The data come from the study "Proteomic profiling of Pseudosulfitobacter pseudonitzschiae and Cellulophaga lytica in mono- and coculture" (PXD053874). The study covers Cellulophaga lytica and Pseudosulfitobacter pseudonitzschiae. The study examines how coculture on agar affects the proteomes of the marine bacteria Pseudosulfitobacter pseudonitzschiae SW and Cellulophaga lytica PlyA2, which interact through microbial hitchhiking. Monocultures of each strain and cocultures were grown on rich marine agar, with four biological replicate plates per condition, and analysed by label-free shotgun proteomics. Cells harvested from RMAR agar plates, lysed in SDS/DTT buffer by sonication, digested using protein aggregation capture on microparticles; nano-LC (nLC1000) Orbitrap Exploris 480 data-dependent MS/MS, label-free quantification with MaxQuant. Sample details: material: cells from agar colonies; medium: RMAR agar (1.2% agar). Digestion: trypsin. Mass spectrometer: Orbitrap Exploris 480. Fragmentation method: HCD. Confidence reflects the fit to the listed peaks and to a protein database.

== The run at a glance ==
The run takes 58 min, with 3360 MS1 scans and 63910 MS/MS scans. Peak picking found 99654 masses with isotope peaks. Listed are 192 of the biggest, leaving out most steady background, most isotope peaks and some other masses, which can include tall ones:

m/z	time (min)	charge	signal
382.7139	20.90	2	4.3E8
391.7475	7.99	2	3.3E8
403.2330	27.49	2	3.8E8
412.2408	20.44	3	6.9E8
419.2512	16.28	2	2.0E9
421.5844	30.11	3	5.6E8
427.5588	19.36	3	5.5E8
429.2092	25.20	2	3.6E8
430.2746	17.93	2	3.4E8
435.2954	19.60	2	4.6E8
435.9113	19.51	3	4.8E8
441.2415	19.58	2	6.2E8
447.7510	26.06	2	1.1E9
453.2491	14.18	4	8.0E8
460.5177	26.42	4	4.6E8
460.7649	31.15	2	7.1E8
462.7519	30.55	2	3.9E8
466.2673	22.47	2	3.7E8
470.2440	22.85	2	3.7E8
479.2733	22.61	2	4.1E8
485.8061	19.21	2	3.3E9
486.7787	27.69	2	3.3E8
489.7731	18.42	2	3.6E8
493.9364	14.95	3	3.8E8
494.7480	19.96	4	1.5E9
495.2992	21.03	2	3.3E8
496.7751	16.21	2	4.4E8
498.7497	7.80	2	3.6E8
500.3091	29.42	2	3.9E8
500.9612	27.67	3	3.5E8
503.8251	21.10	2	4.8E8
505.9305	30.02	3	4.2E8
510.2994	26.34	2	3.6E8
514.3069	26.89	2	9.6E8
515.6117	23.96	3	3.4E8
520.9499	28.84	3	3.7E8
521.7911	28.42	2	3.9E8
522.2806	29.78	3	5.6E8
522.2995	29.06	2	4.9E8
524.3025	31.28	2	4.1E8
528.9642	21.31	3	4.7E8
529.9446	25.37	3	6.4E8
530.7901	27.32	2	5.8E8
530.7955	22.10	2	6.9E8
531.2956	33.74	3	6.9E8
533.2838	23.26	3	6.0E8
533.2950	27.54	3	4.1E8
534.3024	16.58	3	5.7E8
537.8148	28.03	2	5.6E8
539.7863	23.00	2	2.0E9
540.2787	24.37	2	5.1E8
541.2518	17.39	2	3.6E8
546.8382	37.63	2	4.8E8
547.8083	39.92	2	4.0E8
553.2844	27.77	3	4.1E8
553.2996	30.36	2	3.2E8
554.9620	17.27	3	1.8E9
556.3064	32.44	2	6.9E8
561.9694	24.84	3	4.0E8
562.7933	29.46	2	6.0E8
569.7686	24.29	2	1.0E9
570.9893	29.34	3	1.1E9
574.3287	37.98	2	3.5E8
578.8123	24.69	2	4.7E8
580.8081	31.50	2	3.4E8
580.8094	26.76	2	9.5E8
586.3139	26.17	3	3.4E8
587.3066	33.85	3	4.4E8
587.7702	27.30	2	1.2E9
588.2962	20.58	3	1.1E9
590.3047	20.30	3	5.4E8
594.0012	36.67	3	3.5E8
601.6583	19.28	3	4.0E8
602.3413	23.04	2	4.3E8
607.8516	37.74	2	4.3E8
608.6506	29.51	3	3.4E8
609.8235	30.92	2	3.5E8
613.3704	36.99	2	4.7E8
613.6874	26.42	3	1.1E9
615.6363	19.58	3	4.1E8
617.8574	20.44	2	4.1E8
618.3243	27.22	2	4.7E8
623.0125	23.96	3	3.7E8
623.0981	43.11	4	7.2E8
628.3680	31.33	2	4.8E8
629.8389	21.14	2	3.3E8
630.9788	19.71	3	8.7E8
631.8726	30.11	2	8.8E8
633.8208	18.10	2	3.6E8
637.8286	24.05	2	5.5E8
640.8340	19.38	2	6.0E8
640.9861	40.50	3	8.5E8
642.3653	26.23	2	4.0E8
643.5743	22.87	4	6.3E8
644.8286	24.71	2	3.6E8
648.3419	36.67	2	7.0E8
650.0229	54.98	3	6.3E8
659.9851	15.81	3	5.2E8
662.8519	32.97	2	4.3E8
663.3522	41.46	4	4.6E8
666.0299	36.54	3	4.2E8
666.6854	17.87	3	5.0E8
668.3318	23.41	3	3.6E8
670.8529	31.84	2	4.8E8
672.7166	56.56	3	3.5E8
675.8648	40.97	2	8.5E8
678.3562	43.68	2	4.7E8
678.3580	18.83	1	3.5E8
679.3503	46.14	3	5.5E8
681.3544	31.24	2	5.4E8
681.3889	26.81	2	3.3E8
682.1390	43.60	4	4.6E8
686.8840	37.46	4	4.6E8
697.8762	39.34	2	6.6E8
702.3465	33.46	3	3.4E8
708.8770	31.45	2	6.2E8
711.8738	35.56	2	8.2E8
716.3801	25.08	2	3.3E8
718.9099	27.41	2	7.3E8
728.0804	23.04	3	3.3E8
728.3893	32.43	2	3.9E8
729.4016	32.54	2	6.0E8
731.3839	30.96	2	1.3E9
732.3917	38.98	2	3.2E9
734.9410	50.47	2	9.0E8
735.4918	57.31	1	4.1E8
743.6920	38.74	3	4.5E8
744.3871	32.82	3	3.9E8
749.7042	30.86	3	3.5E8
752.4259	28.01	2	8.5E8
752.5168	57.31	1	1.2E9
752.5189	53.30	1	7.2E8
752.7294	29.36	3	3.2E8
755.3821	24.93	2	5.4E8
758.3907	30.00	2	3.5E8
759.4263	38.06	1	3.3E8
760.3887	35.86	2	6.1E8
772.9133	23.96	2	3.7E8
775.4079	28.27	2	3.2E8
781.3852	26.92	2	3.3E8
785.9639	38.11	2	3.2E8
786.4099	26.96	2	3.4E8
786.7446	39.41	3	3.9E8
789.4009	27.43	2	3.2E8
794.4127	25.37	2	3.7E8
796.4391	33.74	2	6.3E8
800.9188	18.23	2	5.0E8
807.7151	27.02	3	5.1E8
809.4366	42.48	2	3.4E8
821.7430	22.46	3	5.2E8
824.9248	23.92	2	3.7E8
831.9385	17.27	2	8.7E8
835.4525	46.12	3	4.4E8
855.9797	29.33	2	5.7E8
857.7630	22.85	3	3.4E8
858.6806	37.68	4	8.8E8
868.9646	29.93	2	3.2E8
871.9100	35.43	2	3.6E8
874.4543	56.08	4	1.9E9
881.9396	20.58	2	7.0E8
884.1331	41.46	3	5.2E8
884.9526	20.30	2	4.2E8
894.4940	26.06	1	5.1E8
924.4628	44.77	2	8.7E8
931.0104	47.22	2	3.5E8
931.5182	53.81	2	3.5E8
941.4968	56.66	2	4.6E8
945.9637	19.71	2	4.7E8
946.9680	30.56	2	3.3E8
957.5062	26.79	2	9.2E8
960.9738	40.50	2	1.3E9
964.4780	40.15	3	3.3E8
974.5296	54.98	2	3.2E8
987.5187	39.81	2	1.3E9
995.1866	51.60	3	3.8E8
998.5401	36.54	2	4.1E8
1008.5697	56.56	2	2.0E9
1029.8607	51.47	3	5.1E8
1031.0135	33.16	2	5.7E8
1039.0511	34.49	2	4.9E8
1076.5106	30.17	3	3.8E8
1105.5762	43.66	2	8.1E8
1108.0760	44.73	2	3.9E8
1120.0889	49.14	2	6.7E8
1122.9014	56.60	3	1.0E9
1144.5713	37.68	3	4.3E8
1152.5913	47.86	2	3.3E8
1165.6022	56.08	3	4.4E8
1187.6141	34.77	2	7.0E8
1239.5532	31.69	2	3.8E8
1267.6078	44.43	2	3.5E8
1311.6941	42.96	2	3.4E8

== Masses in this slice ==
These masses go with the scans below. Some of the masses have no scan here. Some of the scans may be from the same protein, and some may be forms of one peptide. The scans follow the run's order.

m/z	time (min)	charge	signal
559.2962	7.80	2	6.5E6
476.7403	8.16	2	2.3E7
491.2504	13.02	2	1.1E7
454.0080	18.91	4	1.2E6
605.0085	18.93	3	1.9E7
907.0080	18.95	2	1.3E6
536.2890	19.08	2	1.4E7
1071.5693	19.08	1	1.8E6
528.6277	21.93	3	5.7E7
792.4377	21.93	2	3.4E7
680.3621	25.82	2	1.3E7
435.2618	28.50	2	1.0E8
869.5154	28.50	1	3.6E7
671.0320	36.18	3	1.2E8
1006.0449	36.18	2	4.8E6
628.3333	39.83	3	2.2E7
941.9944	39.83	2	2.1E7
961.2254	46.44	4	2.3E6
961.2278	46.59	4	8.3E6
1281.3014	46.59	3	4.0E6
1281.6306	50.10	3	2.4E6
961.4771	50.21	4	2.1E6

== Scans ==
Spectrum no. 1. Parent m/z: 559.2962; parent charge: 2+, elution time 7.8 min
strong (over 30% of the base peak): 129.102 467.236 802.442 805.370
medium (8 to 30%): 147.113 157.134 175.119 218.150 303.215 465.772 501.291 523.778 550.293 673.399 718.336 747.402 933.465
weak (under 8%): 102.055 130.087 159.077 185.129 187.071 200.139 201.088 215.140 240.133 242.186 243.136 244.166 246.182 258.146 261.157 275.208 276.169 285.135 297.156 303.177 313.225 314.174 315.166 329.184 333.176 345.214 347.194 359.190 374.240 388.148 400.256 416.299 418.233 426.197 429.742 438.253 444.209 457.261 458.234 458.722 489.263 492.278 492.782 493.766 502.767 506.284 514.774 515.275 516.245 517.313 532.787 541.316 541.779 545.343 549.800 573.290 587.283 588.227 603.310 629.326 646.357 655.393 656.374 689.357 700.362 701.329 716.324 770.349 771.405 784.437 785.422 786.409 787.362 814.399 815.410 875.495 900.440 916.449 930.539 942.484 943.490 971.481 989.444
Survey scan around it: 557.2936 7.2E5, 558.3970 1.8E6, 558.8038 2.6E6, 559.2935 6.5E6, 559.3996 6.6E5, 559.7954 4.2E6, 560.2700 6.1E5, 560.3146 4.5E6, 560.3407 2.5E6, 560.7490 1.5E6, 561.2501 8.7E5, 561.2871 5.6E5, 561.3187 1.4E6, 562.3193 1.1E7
Putative IDs: {"ALKSDNAAEAK": "very high, 99%"}
From: Tetratricopeptide TPR_1 repeat-containing protein (Celly_2415, F0RHG6)
Annotated peaks:
102.06 → imm E
129.10 → y1-H2O
130.09 → y1-NH3
147.11 → y1
157.13 → a2
185.13 → b2
200.14 → y2-H2O
218.15 → y2
258.15 → b5++
313.23 → b3
315.17 → b6++
329.18 → y3-H2O
347.19 → y3
388.15 → SDNA internal
400.26 → b4
418.23 → y4
458.23 → y9-H2O++
458.72 → y9-NH3++
467.24 → y9++
489.26 → y5
514.77 → y10-H2O++
523.78 → y10++
550.29 → parent-H2O++
603.31 → y6
629.33 → b6
700.36 → b7
718.34 → y7
771.41 → b8
787.36 → y8-H2O
805.37 → y8
900.44 → b9
933.47 → y9
943.49 → a10
971.48 → b10

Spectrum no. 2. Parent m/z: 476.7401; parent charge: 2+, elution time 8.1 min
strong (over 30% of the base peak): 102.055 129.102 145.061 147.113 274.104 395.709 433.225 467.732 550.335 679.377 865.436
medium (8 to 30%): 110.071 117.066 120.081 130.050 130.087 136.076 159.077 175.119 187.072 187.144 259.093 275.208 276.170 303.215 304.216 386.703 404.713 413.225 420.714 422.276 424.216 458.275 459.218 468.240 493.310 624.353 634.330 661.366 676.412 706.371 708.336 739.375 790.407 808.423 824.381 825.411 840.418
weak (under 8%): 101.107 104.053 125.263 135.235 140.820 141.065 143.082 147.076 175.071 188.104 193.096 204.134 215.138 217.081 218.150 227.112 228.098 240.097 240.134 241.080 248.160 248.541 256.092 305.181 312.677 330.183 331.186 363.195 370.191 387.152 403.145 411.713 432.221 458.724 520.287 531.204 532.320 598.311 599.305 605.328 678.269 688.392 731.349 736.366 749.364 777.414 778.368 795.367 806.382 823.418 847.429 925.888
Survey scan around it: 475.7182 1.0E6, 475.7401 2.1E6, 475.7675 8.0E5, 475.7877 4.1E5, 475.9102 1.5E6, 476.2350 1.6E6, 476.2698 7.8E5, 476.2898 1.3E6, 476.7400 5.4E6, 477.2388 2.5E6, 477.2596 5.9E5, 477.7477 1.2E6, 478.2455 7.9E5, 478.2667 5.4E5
Putative IDs: {"SGEEGAFKK": "very high, 99%"}
From: Tetratricopeptide TPR_1 repeat-containing protein (Celly_2415, F0RHG6)
Annotated peaks:
101.11 → imm K
102.06 → imm E
117.07 → a2
120.08 → imm F
129.10 → y1-H2O
130.09 → y1-NH3
145.06 → b2
147.11 → y1
159.08 → GE-CO internal
187.07 → GE internal
241.08 → EE-H2O internal
256.09 → b3-H2O
259.09 → EE internal
274.10 → b3
275.21 → y2
276.17 → FK internal
331.19 → y6-H2O++
387.15 → EEGA internal
395.71 → y7-H2O++
403.15 → b4
404.71 → y7++
422.28 → y3
424.22 → y8-H2O++
433.23 → y8++
467.73 → parent-H2O++
493.31 → y4
531.20 → b6
550.34 → y5
661.37 → y6-H2O
678.27 → b7
679.38 → y6
790.41 → y7-H2O
808.42 → y7
847.43 → y8-H2O
865.44 → y8

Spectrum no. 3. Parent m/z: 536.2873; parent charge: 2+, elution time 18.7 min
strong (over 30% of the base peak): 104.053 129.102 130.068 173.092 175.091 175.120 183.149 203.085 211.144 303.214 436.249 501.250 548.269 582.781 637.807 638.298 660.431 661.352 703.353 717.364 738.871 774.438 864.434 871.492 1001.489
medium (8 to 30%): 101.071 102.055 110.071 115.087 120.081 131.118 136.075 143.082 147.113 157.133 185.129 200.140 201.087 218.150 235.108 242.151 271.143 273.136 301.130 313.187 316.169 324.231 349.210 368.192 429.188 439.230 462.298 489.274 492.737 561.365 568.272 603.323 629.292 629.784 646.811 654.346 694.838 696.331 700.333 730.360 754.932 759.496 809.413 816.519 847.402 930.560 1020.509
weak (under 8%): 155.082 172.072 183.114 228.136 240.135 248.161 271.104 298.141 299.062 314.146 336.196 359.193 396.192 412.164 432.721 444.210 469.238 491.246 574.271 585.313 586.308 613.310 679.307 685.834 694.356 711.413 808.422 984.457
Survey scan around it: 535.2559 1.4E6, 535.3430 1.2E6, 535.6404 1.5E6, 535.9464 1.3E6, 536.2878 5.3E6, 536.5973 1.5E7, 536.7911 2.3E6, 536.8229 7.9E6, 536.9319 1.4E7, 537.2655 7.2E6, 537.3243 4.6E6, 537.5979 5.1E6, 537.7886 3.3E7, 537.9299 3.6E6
Putative IDs: {"AEPLLGSADAK": "very high, 99%"}
From: Tetratricopeptide TPR_1 repeat-containing protein (Celly_2415, F0RHG6)
Annotated peaks:
102.06 → imm E
129.10 → y1-H2O
147.11 → y1
173.09 → a2
200.14 → y2-H2O
201.09 → b2
218.15 → y2
298.14 → b3
436.25 → y9++
491.25 → y5
548.27 → y6
661.35 → y7
774.44 → y8
871.49 → y9
Probably mixed in: AANGVVVITTK (2+), giving b2 143.08, y2 248.16, b4 314.15, y3 349.21, y5 561.37, y6 660.43, y7 759.50, y8 816.52, y9 930.56

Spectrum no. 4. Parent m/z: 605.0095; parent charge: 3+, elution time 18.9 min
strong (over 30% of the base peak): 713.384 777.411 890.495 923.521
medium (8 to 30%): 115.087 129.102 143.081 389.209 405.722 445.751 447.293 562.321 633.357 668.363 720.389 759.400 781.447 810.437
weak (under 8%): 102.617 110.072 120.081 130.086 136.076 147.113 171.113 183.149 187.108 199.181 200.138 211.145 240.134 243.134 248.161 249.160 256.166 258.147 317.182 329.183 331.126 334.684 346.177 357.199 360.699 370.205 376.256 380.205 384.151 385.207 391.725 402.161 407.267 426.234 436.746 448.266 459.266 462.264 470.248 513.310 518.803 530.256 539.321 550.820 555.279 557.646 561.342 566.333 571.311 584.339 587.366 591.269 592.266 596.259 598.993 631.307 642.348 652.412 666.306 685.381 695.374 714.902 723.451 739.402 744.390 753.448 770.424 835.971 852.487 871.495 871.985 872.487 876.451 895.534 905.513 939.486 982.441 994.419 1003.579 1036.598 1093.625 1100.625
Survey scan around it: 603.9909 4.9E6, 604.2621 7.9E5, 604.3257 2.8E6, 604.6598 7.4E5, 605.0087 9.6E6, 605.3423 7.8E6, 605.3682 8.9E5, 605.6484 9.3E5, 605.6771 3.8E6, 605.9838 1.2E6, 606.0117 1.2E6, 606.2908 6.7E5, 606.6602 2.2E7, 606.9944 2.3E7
Putative IDs: {"AALEKAEPLLGSADAKTK": "very high, 99%"}
From: Tetratricopeptide TPR_1 repeat-containing protein (Celly_2415, F0RHG6)
Annotated peaks:
115.09 → a2
129.10 → y1-H2O
130.09 → y1-NH3
143.08 → b2
147.11 → y1
171.11 → LG internal
183.15 → PL-CO internal
200.14 → KA internal
211.15 → PL internal
240.13 → EK-H2O internal
243.13 → LE internal
248.16 → y2
256.17 → b3
258.15 → EK internal
317.18 → y6++
329.18 → EKA internal
331.13 → GSAD internal
357.20 → b7++
360.70 → y7++
376.26 → y3
380.21 → y8-H2O++
385.21 → b4
389.21 → y8++
405.72 → b8++
426.23 → KAEP internal
436.75 → y9-H2O++
445.75 → y9++
447.29 → y4
462.26 → b9++
518.80 → b10++
539.32 → PLLGSA internal
550.82 → y11++
557.65 → y16+++
562.32 → y5
566.33 → b6-H2O
584.34 → b6
633.36 → y6
642.35 → y13-NH3++
695.37 → b7-H2O
713.38 → b7
714.90 → y14++
720.39 → y7
759.40 → y8-H2O
770.42 → y15-H2O++
777.41 → y8
810.44 → b8
835.97 → y16++
871.50 → y17++
872.49 → y9-H2O
890.50 → y9
905.51 → b9-H2O
923.52 → b9
1003.58 → y10
1036.60 → b10
1093.63 → b11
1100.63 → y11

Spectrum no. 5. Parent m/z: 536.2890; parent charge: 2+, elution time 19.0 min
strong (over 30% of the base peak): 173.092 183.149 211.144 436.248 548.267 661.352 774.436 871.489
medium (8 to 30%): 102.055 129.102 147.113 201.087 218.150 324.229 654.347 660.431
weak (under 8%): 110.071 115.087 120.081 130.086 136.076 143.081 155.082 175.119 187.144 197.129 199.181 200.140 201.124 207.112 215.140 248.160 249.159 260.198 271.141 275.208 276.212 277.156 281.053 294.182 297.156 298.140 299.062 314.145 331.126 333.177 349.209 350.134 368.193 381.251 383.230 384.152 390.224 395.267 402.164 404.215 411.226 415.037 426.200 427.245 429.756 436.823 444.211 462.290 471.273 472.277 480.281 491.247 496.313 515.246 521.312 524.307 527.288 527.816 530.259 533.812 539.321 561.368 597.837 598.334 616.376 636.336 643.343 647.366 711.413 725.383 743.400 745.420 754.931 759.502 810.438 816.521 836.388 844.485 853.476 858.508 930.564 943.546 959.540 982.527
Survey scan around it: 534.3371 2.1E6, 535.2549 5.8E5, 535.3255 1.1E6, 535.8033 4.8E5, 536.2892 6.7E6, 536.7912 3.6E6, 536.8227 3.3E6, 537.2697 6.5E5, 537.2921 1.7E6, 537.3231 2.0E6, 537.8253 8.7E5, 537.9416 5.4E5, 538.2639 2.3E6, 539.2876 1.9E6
The same precursor as scan 3 and at about the same time. Recurring here: scan 3's y1, y2, y5, y6, y7, y8, y9 and y9++.
Putative IDs: {"AEPLLGSADAK": "very high, 99%"}
From: Tetratricopeptide TPR_1 repeat-containing protein (Celly_2415, F0RHG6)
Annotated peaks:
102.06 → imm E
129.10 → y1-H2O
130.09 → y1-NH3
147.11 → y1
173.09 → a2
183.15 → PL-CO internal
200.14 → y2-H2O
201.09 → b2
201.12 → y2-NH3
211.14 → PL internal
218.15 → y2
298.14 → b3
324.23 → PLL internal
331.13 → GSAD internal
333.18 → y3
381.25 → PLLG internal
383.23 → a4
404.22 → y4
411.23 → b4
427.25 → y9-H2O++
436.25 → y9++
491.25 → y5
496.31 → a5
524.31 → b5
527.29 → parent-H2O++
530.26 → y6-H2O
539.32 → PLLGSA internal
548.27 → y6
643.34 → y7-H2O
661.35 → y7
774.44 → y8
853.48 → y9-H2O
871.49 → y9
982.53 → y10-H2O
Probably mixed in: AANGVVVITTK (2+), giving b2 143.08, y2 248.16, b4 314.15, y3 349.21, y4 462.29, y6 660.43, y7 759.50, y8 816.52, y9 930.56

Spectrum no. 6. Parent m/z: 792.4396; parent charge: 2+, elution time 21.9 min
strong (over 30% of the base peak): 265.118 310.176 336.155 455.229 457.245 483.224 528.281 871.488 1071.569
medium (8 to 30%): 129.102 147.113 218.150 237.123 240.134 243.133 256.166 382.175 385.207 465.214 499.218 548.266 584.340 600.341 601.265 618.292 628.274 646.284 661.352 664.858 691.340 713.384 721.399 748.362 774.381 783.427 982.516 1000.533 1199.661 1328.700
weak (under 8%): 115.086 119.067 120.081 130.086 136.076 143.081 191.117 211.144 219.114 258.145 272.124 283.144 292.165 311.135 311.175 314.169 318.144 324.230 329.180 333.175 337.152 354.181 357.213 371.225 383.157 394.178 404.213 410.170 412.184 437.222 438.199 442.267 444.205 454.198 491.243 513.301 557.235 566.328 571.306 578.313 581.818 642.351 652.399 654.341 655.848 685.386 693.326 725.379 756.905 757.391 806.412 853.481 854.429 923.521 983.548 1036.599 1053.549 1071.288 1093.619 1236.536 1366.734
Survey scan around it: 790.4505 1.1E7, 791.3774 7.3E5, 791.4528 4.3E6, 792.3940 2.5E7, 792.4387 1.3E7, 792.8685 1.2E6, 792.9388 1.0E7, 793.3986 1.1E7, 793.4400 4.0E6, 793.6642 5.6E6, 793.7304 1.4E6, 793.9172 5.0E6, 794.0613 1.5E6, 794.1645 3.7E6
Relative to scan 4, the neutral mass is about 229.14 Da lighter. Recurring here: scan 4's b3, b4, b6, b7, b9, b10, b11 and y1. Shifted by that mass: that scan's y4 to 218.15 (y2 here), y5 to 333.18 (y3 here), y6 to 404.21 (y4 here), y7 to 491.24 (y5 here), y8 to 548.27 (y6 here).
Putative IDs: {"AALEKAEPLLGSADAK": "very high, 99%"}
From: Tetratricopeptide TPR_1 repeat-containing protein (Celly_2415, F0RHG6)
Annotated peaks:
115.09 → a2
129.10 → y1-H2O
130.09 → y1-NH3
143.08 → b2
147.11 → y1
218.15 → y2
240.13 → LGS-H2O internal
256.17 → b3
258.15 → LGS internal
314.17 → ALE internal
324.23 → PLL internal
329.18 → EKA internal
333.18 → y3
357.21 → a4
371.23 → LEK internal
385.21 → b4
404.21 → y4
442.27 → ALEK internal
491.24 → y5
513.30 → b5
548.27 → y6
566.33 → b6-H2O
581.82 → b12-H2O++
584.34 → b6
600.34 → y12++
655.85 → y13-H2O++
661.35 → y7
664.86 → y13++
685.39 → a7
713.38 → b7
721.40 → y14++
756.91 → y15++
783.43 → parent-H2O++
853.48 → y9-H2O
871.49 → y9
923.52 → b9
982.52 → y10-H2O
1000.53 → y10
1036.60 → b10
1053.55 → y11-H2O
1071.57 → y11
1093.62 → b11
1199.66 → y12
1328.70 → y13
1366.73 → b14

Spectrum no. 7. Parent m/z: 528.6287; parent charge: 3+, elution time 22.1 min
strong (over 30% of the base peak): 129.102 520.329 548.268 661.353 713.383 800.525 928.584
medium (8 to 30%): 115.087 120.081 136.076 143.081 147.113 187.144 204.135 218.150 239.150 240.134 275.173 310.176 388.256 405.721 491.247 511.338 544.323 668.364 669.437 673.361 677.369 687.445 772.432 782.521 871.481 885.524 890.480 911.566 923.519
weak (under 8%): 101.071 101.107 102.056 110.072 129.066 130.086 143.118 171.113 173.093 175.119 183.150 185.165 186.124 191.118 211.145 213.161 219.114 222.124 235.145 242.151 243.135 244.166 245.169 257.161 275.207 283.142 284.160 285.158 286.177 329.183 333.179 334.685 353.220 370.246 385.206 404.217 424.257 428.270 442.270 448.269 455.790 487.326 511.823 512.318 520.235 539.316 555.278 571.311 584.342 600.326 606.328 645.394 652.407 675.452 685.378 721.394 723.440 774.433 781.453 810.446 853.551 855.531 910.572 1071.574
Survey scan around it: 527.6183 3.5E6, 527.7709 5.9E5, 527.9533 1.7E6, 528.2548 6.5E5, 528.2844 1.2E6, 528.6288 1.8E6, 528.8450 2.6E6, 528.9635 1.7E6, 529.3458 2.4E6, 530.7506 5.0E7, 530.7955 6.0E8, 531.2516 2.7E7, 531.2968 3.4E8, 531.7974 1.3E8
The same neutral mass as scan 6, in a different charge state and at about the same time. Recurring here: that scan's y4, y5, y6, y7, y9, y11, y12++ and y14++.
Putative IDs: {"AALEKAEPLLGSADAK": "very high, 99%"}
From: Tetratricopeptide TPR_1 repeat-containing protein (Celly_2415, F0RHG6)
Annotated peaks:
101.11 → imm K
102.06 → imm E
115.09 → a2
129.10 → y1-H2O
130.09 → y1-NH3
143.08 → b2
147.11 → y1
218.15 → y2
284.16 → b6-NH3++
329.18 → EKA internal
333.18 → y3
385.21 → b4
404.22 → y4
405.72 → b8++
442.27 → ALEK internal
491.25 → y5
539.32 → PLLGSA internal
548.27 → y6
584.34 → b6
600.33 → y12++
661.35 → y7
713.38 → b7
721.39 → y14++
774.43 → y8
810.45 → b8
871.48 → y9
923.52 → b9
1071.57 → y11
Probably mixed in: KQLSLVLAGK (2+), giving y2 204.14, b2 257.16, y3 275.17, b3 370.25, y4 388.26, y5 487.33, y7 687.45, y8 800.53, b8 853.55, b9 910.57, y9 928.58

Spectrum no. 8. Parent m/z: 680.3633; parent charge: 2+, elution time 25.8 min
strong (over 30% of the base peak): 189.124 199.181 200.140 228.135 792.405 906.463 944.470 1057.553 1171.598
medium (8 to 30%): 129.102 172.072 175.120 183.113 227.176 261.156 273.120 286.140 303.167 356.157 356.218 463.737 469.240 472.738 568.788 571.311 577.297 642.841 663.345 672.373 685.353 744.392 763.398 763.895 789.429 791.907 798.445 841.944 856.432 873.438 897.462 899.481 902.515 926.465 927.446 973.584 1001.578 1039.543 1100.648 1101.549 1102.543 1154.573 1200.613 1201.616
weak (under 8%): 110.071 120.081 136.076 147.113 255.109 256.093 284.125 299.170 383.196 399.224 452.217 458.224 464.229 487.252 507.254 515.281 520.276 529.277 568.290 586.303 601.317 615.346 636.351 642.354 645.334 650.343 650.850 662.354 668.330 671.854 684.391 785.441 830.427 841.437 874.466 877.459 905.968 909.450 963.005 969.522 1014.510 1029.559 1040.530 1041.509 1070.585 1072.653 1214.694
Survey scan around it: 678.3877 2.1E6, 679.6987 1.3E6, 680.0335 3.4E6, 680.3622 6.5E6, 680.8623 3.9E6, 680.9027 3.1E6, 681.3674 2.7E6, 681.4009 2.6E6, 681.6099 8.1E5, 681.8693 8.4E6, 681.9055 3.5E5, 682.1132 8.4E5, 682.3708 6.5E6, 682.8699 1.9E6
Putative IDs: {"NGTTLKEEAINLG": "very high, 99%"}
From: Fumarate hydratase class II (fumC, F0RAG1)
Annotated peaks:
172.07 → b2
189.12 → y2
200.14 → IN-CO internal
228.14 → IN internal
255.11 → b3-H2O
256.09 → b3-NH3
273.12 → b3
286.14 → y3-NH3
299.17 → b6-H2O++
303.17 → y3
356.16 → b4-H2O
399.22 → y4-NH3
458.22 → KEEA internal
463.74 → b9-H2O++
464.23 → b9-NH3++
469.24 → b5-H2O
472.74 → b9++
487.25 → b5
520.28 → b10-H2O++
529.28 → b10++
577.30 → b11-H2O++
586.30 → b11++
615.35 → b6
642.84 → b12++
671.85 → parent-NH3++
744.39 → b7
873.44 → b8
926.47 → b9-H2O
927.45 → b9-NH3
944.47 → b9
969.52 → y9-NH3
1029.56 → a10
1039.54 → b10-H2O
1040.53 → b10-NH3
1057.55 → b10
1154.57 → b11-NH3
1171.60 → b11

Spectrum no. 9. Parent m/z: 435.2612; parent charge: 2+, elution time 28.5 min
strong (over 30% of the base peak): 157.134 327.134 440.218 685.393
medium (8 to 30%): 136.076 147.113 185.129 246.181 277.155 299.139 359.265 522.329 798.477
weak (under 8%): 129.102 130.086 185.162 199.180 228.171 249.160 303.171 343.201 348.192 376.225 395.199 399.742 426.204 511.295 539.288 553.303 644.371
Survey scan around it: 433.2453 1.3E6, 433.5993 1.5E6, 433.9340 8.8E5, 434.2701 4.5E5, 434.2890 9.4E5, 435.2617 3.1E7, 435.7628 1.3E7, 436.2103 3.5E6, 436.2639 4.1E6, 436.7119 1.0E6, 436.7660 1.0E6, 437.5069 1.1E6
Putative IDs: {"ALYYLVK": "very high, 99%"}
From: Tetratricopeptide TPR_1 repeat-containing protein (Celly_2415, F0RHG6)
Annotated peaks:
129.10 → y1-H2O
130.09 → y1-NH3
136.08 → imm Y
147.11 → y1
157.13 → a2
185.13 → b2
228.17 → y2-H2O
246.18 → y2
249.16 → LY-CO internal
277.16 → LY internal
299.14 → YY-CO internal
327.13 → YY internal
343.20 → y5++
348.19 → b3
359.27 → y3
376.23 → YLV internal
399.74 → y6++
440.22 → LYY internal
522.33 → y4
539.29 → YYLV internal
553.30 → LYYL internal
685.39 → y5
798.48 → y6

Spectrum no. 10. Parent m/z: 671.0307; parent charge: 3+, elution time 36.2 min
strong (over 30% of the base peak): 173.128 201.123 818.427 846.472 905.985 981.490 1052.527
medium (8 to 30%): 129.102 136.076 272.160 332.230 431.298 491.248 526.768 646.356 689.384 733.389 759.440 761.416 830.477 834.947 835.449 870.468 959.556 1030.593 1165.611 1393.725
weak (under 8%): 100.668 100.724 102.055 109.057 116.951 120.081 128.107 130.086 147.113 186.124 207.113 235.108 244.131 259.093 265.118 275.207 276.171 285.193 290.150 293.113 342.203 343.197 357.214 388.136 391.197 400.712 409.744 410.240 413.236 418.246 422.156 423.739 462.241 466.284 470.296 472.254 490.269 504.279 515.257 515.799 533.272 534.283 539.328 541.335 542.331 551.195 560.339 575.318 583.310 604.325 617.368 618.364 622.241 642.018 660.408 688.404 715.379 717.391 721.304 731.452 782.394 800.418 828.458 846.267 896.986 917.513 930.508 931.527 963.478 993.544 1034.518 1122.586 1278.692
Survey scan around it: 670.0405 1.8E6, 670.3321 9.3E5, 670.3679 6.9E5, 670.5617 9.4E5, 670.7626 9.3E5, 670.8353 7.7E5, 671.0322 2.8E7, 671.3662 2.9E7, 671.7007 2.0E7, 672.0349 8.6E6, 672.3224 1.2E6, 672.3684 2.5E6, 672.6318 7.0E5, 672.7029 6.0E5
Putative IDs: {"SIAAFKDLIAYEEEVGKK": "very high, 99%"}
From: Tetratricopeptide TPR_1 repeat-containing protein (Celly_2415, F0RHG6)
Annotated peaks:
102.06 → imm E
120.08 → imm F
129.10 → y1-H2O
130.09 → y1-NH3
136.08 → imm Y
147.11 → y1
173.13 → a2
186.12 → GK internal
201.12 → b2
207.11 → AY-CO internal
235.11 → AY internal
244.13 → KD internal
259.09 → EE internal
265.12 → YE-CO internal
272.16 → b3
275.21 → y2
276.17 → FK internal
285.19 → VGK internal
290.15 → AAF internal
293.11 → YE internal
332.23 → y3
342.20 → DLI internal
343.20 → b4
357.21 → KDL internal
388.14 → EEE internal
391.20 → FKD internal
400.71 → y7-H2O++
418.25 → AAFK internal
422.16 → YEE internal
423.74 → b8++
431.30 → y4
470.30 → KDLI internal
472.25 → b5-H2O
490.27 → b5
491.25 → y8++
504.28 → FKDL internal
515.80 → b10++
526.77 → y9++
542.33 → y5-H2O
551.20 → YEEE internal
560.34 → y5
583.31 → y10++
604.33 → y16+++
618.36 → b6
642.02 → y17+++
689.38 → y6
715.38 → b7-H2O
733.39 → b7
761.42 → y13++
800.42 → y7-H2O
818.43 → y7
828.46 → b8-H2O
834.95 → y14++
835.45 → y14++ isotope
846.47 → b8
870.47 → y15++
896.99 → y16-H2O++
905.99 → y16++
959.56 → b9
963.48 → y8-H2O
981.49 → y8
1030.59 → b10
1034.52 → y9-H2O
1052.53 → y9
1165.61 → y10
1278.69 → y11
1393.73 → y12

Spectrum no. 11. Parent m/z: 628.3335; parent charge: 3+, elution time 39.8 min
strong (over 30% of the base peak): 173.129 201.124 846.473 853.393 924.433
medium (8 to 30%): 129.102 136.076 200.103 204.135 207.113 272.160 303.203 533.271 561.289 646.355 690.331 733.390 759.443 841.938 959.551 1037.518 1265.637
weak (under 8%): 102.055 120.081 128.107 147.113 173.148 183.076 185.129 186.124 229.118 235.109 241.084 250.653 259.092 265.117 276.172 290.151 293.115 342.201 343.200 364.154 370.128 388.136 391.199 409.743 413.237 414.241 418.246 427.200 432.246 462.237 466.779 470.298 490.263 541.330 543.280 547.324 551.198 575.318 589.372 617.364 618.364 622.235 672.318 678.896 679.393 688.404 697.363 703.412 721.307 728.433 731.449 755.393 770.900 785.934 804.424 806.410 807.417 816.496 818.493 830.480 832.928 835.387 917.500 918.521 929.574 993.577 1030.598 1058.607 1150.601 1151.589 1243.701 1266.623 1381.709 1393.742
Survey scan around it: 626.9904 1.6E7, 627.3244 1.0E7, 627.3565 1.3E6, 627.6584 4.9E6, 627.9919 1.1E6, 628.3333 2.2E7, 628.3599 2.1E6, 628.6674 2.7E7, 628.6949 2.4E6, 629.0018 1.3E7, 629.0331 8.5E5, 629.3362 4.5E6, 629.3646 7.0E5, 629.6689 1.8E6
Against scan 10, this peptide measures about 128.09 Da lighter. The peaks in common include scan 10's b4, b5, b6, b7, b8, b9, b10 and y1. Moved by the same mass: scan 10's y3 to 204.14 (y2 here), y4 to 303.20 (y3 here), y5 to 432.25 (y4 here), y6 to 561.29 (y5 here), y7 to 690.33 (y6 here).
Putative IDs: {"SIAAFKDLIAYEEEVGK": "very high, 99%"}
From: Tetratricopeptide TPR_1 repeat-containing protein (Celly_2415, F0RHG6)
Annotated peaks:
102.06 → imm E
120.08 → imm F
129.10 → y1-H2O
136.08 → imm Y
147.11 → y1
173.13 → a2
185.13 → IA internal
186.12 → y2-H2O
201.12 → b2
204.14 → y2
207.11 → AY-CO internal
229.12 → DL internal
235.11 → AY internal
241.08 → EE-H2O internal
259.09 → EE internal
265.12 → YE-CO internal
272.16 → b3
276.17 → FK internal
290.15 → AAF internal
293.12 → YE internal
303.20 → y3
342.20 → DLI internal
343.20 → b4
364.15 → AYE internal
370.13 → EEE-H2O internal
388.14 → EEE internal
391.20 → FKD internal
413.24 → DLIA internal
414.24 → y4-H2O
418.25 → AAFK internal
427.20 → y7++
432.25 → y4
462.24 → AFKD internal
470.30 → KDLI internal
490.26 → b5
543.28 → y5-H2O
551.20 → YEEE internal
561.29 → y5
618.36 → b6
672.32 → y6-H2O
690.33 → y6
697.36 → y12++
733.39 → b7
770.90 → y13++
806.41 → y14++
832.93 → y15-H2O++
835.39 → y7-H2O
841.94 → y15++
846.47 → b8
853.39 → y7
924.43 → y8
959.55 → b9
1030.60 → b10
1037.52 → y9
1150.60 → y10
1265.64 → y11
Probably mixed in: AQIDVIDAQLIETLGKR (3+), giving b2 200.10, y6 703.41, b7 755.39, y7 816.50, y8 929.57, y11 1243.70

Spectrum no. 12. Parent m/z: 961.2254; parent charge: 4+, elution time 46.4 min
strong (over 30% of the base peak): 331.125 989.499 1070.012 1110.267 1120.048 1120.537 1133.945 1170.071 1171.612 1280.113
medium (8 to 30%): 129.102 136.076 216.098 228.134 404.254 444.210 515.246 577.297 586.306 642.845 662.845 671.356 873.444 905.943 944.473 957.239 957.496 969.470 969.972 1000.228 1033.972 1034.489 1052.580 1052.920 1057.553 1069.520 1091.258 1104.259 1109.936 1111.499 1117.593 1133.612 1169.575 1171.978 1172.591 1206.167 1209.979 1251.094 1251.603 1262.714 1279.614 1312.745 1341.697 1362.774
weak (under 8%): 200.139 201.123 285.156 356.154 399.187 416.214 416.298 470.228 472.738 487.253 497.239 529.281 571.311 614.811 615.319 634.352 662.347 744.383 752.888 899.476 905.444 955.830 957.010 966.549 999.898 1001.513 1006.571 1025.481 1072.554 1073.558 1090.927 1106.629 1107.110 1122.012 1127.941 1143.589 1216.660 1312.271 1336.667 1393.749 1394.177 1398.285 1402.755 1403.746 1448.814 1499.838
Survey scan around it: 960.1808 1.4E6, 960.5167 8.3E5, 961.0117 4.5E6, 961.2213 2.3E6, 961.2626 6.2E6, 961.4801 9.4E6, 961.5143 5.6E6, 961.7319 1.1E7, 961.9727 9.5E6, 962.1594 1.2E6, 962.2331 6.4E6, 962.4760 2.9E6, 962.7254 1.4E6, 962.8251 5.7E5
Relative to scan 8, the neutral mass is about 2482.16 Da heavier. The peaks in common include that scan's b8, b9, b9++, b10, b10++, b11, b11++ and b12++.
Putative IDs: {"NGTTLKEEAINLGYVTAEQYDEWVKPEEMVGSLK": "very high, 99%"}
From: Fumarate hydratase class II (fumC, F0RAG1)
Annotated peaks:
129.10 → y1-H2O
136.08 → imm Y
285.16 → NLG internal
356.15 → b4-H2O
404.25 → y4
470.23 → b5-NH3
472.74 → b9++
487.25 → b5
529.28 → b10++
577.30 → b11-H2O++
586.31 → b11++
634.35 → y6
642.85 → b12++
662.35 → b13-H2O++
662.85 → b13-NH3++
671.36 → b13++
744.38 → b7
752.89 → b14++
873.44 → b8
905.44 → y15++
905.94 → y15++ isotope
944.47 → b9
969.47 → y16++
969.97 → y16++ isotope
989.50 → y9
1025.48 → y17-NH3++
1033.97 → y17++
1057.55 → b10
1069.52 → y18++
1070.01 → y18++ isotope
1111.50 → y19-NH3++
1117.59 → y10
1120.05 → y19++
1169.58 → y20++
1170.07 → y20++ isotope
1171.61 → b11
1216.66 → y11
1251.09 → y21++
1279.61 → y22++
1280.11 → y22++ isotope
1341.70 → b13
1402.76 → y12

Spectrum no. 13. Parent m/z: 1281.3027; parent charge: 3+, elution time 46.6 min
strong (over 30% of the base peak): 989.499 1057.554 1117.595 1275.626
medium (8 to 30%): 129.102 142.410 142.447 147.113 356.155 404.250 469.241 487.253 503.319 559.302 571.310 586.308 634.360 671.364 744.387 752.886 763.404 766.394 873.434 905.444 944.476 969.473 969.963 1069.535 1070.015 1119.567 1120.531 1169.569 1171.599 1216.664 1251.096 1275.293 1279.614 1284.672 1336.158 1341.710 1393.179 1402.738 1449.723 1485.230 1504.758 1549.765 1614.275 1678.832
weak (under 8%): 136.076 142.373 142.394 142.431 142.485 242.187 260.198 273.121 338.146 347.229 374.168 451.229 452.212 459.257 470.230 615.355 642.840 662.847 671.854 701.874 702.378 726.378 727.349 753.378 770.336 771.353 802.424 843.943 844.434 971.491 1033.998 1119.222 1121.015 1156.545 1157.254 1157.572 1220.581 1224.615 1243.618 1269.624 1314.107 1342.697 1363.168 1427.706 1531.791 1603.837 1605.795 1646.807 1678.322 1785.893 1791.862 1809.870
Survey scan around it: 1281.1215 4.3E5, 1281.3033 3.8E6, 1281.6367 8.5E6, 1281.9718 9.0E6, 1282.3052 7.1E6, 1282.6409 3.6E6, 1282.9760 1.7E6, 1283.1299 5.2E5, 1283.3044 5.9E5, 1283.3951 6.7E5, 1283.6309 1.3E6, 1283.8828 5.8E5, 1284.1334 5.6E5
Same neutral mass as scan 12, in a different charge state and at about the same time. Shared peaks include scan 12's y10, y11, y12, y15++, y16++, y20++, y21++ and y22++.
Putative IDs: {"NGTTLKEEAINLGYVTAEQYDEWVKPEEMVGSLK": "very high, 99%"}
From: Fumarate hydratase class II (fumC, F0RAG1)
Annotated peaks:
129.10 → y1-H2O
136.08 → imm Y
147.11 → y1
242.19 → y2-H2O
260.20 → y2
273.12 → b3
347.23 → y3
356.16 → b4-H2O
374.17 → b4
404.25 → y4
459.26 → a5
469.24 → b5-H2O
470.23 → b5-NH3
487.25 → b5
503.32 → y5
559.30 → y10++
586.31 → b11++
615.36 → b6
634.36 → y6
642.84 → b12++
662.85 → b13-NH3++
671.36 → b13++
701.87 → y12++
702.38 → y12++ isotope
726.38 → b7-H2O
744.39 → b7
752.89 → b14++
763.40 → y7
766.39 → y13++
802.42 → b15++
843.94 → b16-H2O++
844.43 → b16-NH3++
873.43 → b8
905.44 → y15++
944.48 → b9
969.47 → y16++
971.49 → y9-H2O
989.50 → y9
1034.00 → y17++
1057.55 → b10
1117.60 → y10
1169.57 → y20++
1171.60 → b11
1216.66 → y11
1220.58 → b22++
1251.10 → y21++
1275.29 → parent-H2O+++
1275.63 → parent-NH3+++
1279.61 → y22++
1284.67 → b12
1336.16 → y23++
1341.71 → b13
1363.17 → b24++
1393.18 → y24++
1402.74 → y12
1449.72 → y25++
1485.23 → y26++
1504.76 → b14
1531.79 → y13
1549.77 → y27++
1603.84 → b15
1614.28 → y28++
1646.81 → y14
1678.32 → y29++
1678.83 → y29++ isotope
1791.86 → b32++
1809.87 → y15

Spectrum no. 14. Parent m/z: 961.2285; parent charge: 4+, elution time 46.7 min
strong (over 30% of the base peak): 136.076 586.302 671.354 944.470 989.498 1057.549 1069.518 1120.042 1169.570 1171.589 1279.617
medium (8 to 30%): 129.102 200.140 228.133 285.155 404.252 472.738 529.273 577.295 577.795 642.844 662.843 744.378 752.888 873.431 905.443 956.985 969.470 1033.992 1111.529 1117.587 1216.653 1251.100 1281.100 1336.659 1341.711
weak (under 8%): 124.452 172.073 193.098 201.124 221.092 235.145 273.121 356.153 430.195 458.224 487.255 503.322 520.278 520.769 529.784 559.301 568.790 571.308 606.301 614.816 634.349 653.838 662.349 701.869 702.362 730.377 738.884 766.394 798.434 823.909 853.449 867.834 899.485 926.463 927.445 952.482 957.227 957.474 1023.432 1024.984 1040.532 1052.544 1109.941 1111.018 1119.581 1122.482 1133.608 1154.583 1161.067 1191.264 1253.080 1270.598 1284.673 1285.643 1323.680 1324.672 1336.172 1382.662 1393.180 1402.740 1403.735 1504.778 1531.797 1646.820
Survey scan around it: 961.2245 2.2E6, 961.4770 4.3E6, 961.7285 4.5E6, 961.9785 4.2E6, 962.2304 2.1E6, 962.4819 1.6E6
Same neutral mass as scan 13, in a different charge state and at about the same time. Recurring here: scan 13's y15++, y16++, y17++, y20++, y21++, y22++, y23++ and y24++.
Putative IDs: {"NGTTLKEEAINLGYVTAEQYDEWVKPEEMVGSLK": "very high, 99%"}
From: Fumarate hydratase class II (fumC, F0RAG1)
Annotated peaks:
129.10 → y1-H2O
136.08 → imm Y
172.07 → b2
193.10 → GY-CO internal
200.14 → IN-CO internal
201.12 → VT internal
221.09 → GY internal
228.13 → IN internal
273.12 → b3
285.16 → NLG internal
356.15 → b4-H2O
404.25 → y4
430.20 → TAEQ internal
458.22 → KEEA internal
472.74 → b9++
487.26 → b5
503.32 → y5
520.28 → b10-H2O++
520.77 → b10-NH3++
529.27 → b10++
559.30 → y10++
577.30 → b11-H2O++
577.80 → b11-NH3++
586.30 → b11++
634.35 → y6
642.84 → b12++
662.35 → b13-H2O++
662.84 → b13-NH3++
671.35 → b13++
701.87 → y12++
744.38 → b7
752.89 → b14++
766.39 → y13++
823.91 → y14++
873.43 → b8
905.44 → y15++
926.46 → b9-H2O
927.45 → b9-NH3
944.47 → b9
956.99 → parent-NH3++++
969.47 → y16++
989.50 → y9
1024.98 → y17-H2O++
1033.99 → y17++
1040.53 → b10-NH3
1057.55 → b10
1069.52 → y18++
1111.02 → y19-H2O++
1111.53 → y19-NH3++
1117.59 → y10
1120.04 → y19++
1154.58 → b11-NH3
1161.07 → y20-NH3++
1169.57 → y20++
1171.59 → b11
1216.65 → y11
1251.10 → y21++
1270.60 → y22-H2O++
1279.62 → y22++
1284.67 → b12
1323.68 → b13-H2O
1324.67 → b13-NH3
1336.17 → y23++
1341.71 → b13
1393.18 → y24++
1402.74 → y12
1403.74 → y12 isotope
1504.78 → b14
1531.80 → y13
1646.82 → y14

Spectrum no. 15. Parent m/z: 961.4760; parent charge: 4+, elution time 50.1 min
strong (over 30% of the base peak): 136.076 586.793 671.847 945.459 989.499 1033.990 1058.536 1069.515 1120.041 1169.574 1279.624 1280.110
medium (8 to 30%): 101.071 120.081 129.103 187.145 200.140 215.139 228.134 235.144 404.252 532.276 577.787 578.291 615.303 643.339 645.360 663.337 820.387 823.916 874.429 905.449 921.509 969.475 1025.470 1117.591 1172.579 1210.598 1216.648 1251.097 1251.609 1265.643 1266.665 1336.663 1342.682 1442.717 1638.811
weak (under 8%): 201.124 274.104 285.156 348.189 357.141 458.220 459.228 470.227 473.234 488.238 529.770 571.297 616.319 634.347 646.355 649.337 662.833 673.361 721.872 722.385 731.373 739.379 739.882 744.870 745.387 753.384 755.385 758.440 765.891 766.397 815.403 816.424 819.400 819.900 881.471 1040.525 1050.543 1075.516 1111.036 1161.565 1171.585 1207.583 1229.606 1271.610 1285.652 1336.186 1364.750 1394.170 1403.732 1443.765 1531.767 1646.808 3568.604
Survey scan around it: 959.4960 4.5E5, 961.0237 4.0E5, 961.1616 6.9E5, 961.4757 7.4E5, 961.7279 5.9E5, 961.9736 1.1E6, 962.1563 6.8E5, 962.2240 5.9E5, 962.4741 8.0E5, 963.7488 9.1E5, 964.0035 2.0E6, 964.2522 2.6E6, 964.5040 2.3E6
Compared with scan 13, this peptide measures about 0.99 Da heavier. The peaks in common include scan 13's y13++, y14, y15++, y16++, y17++, y20++, y21++ and y22++. Shifted by that mass: scan 13's b3 to 274.10, b5 to 488.24, b7 to 745.39, b8 to 874.43, b9 to 945.46.
Putative IDs: {"N(deam)GTTLKEEAINLGYVTAEQYDEWVKPEEMVGSLK": "high, 95%"}
From: Fumarate hydratase class II (fumC, F0RAG1)
Annotated peaks:
101.07 → imm Q
129.10 → y1-H2O
136.08 → imm Y
187.15 → TL-CO internal
200.14 → IN-CO internal
201.12 → VT internal
215.14 → TL internal
228.13 → IN internal
274.10 → b3
285.16 → NLG internal
357.14 → b4-H2O
404.25 → y4
470.23 → b5-H2O
473.23 → b9++
488.24 → b5
529.77 → b10++
577.79 → b11-H2O++
578.29 → b11-NH3++
586.79 → b11++
616.32 → b6
634.35 → y6
643.34 → b12++
662.83 → b13-H2O++
663.34 → b13-NH3++
671.85 → b13++
744.87 → b14-NH3++
745.39 → b7
753.38 → b14++
766.40 → y13++
815.40 → y14-NH3++
823.92 → y14++
874.43 → b8
905.45 → y15++
945.46 → b9
969.48 → y16++
989.50 → y9
1025.47 → y17-NH3++
1033.99 → y17++
1040.53 → b10-H2O
1058.54 → b10
1069.52 → y18++
1111.04 → y19-H2O++
1117.59 → y10
1120.04 → y19++
1169.57 → y20++
1172.58 → b11
1216.65 → y11
1251.10 → y21++
1251.61 → y21++ isotope
1279.62 → y22++
1285.65 → b12
1342.68 → b13
1531.77 → y13
1646.81 → y14

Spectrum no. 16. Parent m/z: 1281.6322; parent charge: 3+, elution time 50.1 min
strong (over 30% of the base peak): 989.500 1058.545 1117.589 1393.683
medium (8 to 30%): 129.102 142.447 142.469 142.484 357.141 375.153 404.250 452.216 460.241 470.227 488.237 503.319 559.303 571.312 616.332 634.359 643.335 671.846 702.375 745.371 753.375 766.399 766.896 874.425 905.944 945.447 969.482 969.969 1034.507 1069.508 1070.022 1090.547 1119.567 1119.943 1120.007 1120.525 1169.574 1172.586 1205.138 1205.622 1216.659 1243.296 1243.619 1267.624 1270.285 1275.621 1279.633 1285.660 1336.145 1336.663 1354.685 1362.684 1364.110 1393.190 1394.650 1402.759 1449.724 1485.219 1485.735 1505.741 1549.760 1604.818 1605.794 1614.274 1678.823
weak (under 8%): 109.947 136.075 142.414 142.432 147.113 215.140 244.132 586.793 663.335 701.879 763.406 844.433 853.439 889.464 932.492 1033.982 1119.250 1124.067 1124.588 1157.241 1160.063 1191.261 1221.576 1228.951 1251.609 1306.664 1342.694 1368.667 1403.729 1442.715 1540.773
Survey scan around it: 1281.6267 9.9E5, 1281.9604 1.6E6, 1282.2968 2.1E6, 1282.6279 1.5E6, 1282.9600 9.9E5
Same neutral mass as scan 15, in a different charge state and at about the same time. The peaks in common include that scan's y10, y11, y13++, y16++, y17++, y18++, y20++ and y22++.
Putative IDs: {"N(deam)GTTLKEEAINLGYVTAEQYDEWVKPEEMVGSLK": "high, 95%"}
From: Fumarate hydratase class II (fumC, F0RAG1)
Annotated peaks:
129.10 → y1-H2O
136.08 → imm Y
147.11 → y1
215.14 → TL internal
244.13 → VGS internal
357.14 → b4-H2O
375.15 → b4
404.25 → y4
460.24 → a5
470.23 → b5-H2O
488.24 → b5
503.32 → y5
559.30 → y10++
586.79 → b11++
616.33 → b6
634.36 → y6
643.34 → b12++
663.34 → b13-NH3++
671.85 → b13++
701.88 → y12++
702.38 → y12++ isotope
745.37 → b7
753.38 → b14++
763.41 → y7
766.40 → y13++
766.90 → y13++ isotope
844.43 → b16-H2O++
853.44 → b16++
874.43 → b8
945.45 → b9
969.48 → y16++
989.50 → y9
1033.98 → y17++
1058.55 → b10
1069.51 → y18++
1117.59 → y10
1169.57 → y20++
1172.59 → b11
1216.66 → y11
1243.30 → y33+++
1275.62 → parent-H2O+++
1279.63 → y22++
1285.66 → b12
1336.15 → y23++
1342.69 → b13
1393.19 → y24++
1393.68 → y24++ isotope
1402.76 → y12
1449.72 → y25++
1485.22 → y26++
1505.74 → b14
1540.77 → y27-H2O++
1549.76 → y27++
1604.82 → b15
1605.79 → y28-NH3++
1614.27 → y28++

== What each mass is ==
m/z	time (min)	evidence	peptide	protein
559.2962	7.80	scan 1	ALKSDNAAEAK	Tetratricopeptide TPR_1 repeat-containing protein (F0RHG6)
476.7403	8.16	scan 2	SGEEGAFKK	Tetratricopeptide TPR_1 repeat-containing protein (F0RHG6)
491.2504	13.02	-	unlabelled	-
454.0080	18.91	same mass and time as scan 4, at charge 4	AALEKAEPLLGSADAKTK	Tetratricopeptide TPR_1 repeat-containing protein (F0RHG6)
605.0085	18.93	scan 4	AALEKAEPLLGSADAKTK	Tetratricopeptide TPR_1 repeat-containing protein (F0RHG6)
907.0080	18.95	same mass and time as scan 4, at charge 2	AALEKAEPLLGSADAKTK	Tetratricopeptide TPR_1 repeat-containing protein (F0RHG6)
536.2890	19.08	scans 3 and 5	AEPLLGSADAK	Tetratricopeptide TPR_1 repeat-containing protein (F0RHG6)
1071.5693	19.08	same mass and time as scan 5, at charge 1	AEPLLGSADAK	Tetratricopeptide TPR_1 repeat-containing protein (F0RHG6)
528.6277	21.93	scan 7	AALEKAEPLLGSADAK	Tetratricopeptide TPR_1 repeat-containing protein (F0RHG6)
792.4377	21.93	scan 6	AALEKAEPLLGSADAK	Tetratricopeptide TPR_1 repeat-containing protein (F0RHG6)
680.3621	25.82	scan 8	NGTTLKEEAINLG	fumC
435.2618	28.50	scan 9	ALYYLVK	Tetratricopeptide TPR_1 repeat-containing protein (F0RHG6)
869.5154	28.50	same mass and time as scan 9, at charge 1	ALYYLVK	Tetratricopeptide TPR_1 repeat-containing protein (F0RHG6)
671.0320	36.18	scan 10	SIAAFKDLIAYEEEVGKK	Tetratricopeptide TPR_1 repeat-containing protein (F0RHG6)
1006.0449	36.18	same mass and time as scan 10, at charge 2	SIAAFKDLIAYEEEVGKK	Tetratricopeptide TPR_1 repeat-containing protein (F0RHG6)
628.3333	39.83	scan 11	SIAAFKDLIAYEEEVGK	Tetratricopeptide TPR_1 repeat-containing protein (F0RHG6)
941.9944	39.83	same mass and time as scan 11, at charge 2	SIAAFKDLIAYEEEVGK	Tetratricopeptide TPR_1 repeat-containing protein (F0RHG6)
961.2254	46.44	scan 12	NGTTLKEEAINLGYVTAEQYDEWVKPEEMVGSLK	fumC
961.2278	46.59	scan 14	NGTTLKEEAINLGYVTAEQYDEWVKPEEMVGSLK	fumC
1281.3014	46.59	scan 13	NGTTLKEEAINLGYVTAEQYDEWVKPEEMVGSLK	fumC
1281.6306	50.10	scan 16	N(deam)GTTLKEEAINLGYVTAEQYDEWVKPEEMVGSLK	fumC
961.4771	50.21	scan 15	N(deam)GTTLKEEAINLGYVTAEQYDEWVKPEEMVGSLK	fumC

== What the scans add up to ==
- Scans 1, 2, 3, 4, 5, 6, 7, 9, 10 and 11: 8 peptides of Tetratricopeptide TPR_1 repeat-containing protein (Celly_2415, F0RHG6). These scans cover residues 31-66 and 76-102 of its 421 residues.
- Scans 8, 12, 13, 14, 15 and 16: 2 peptides of Fumarate hydratase class II (fumC, F0RAG1). These scans cover residues 432-465 of its 465 residues.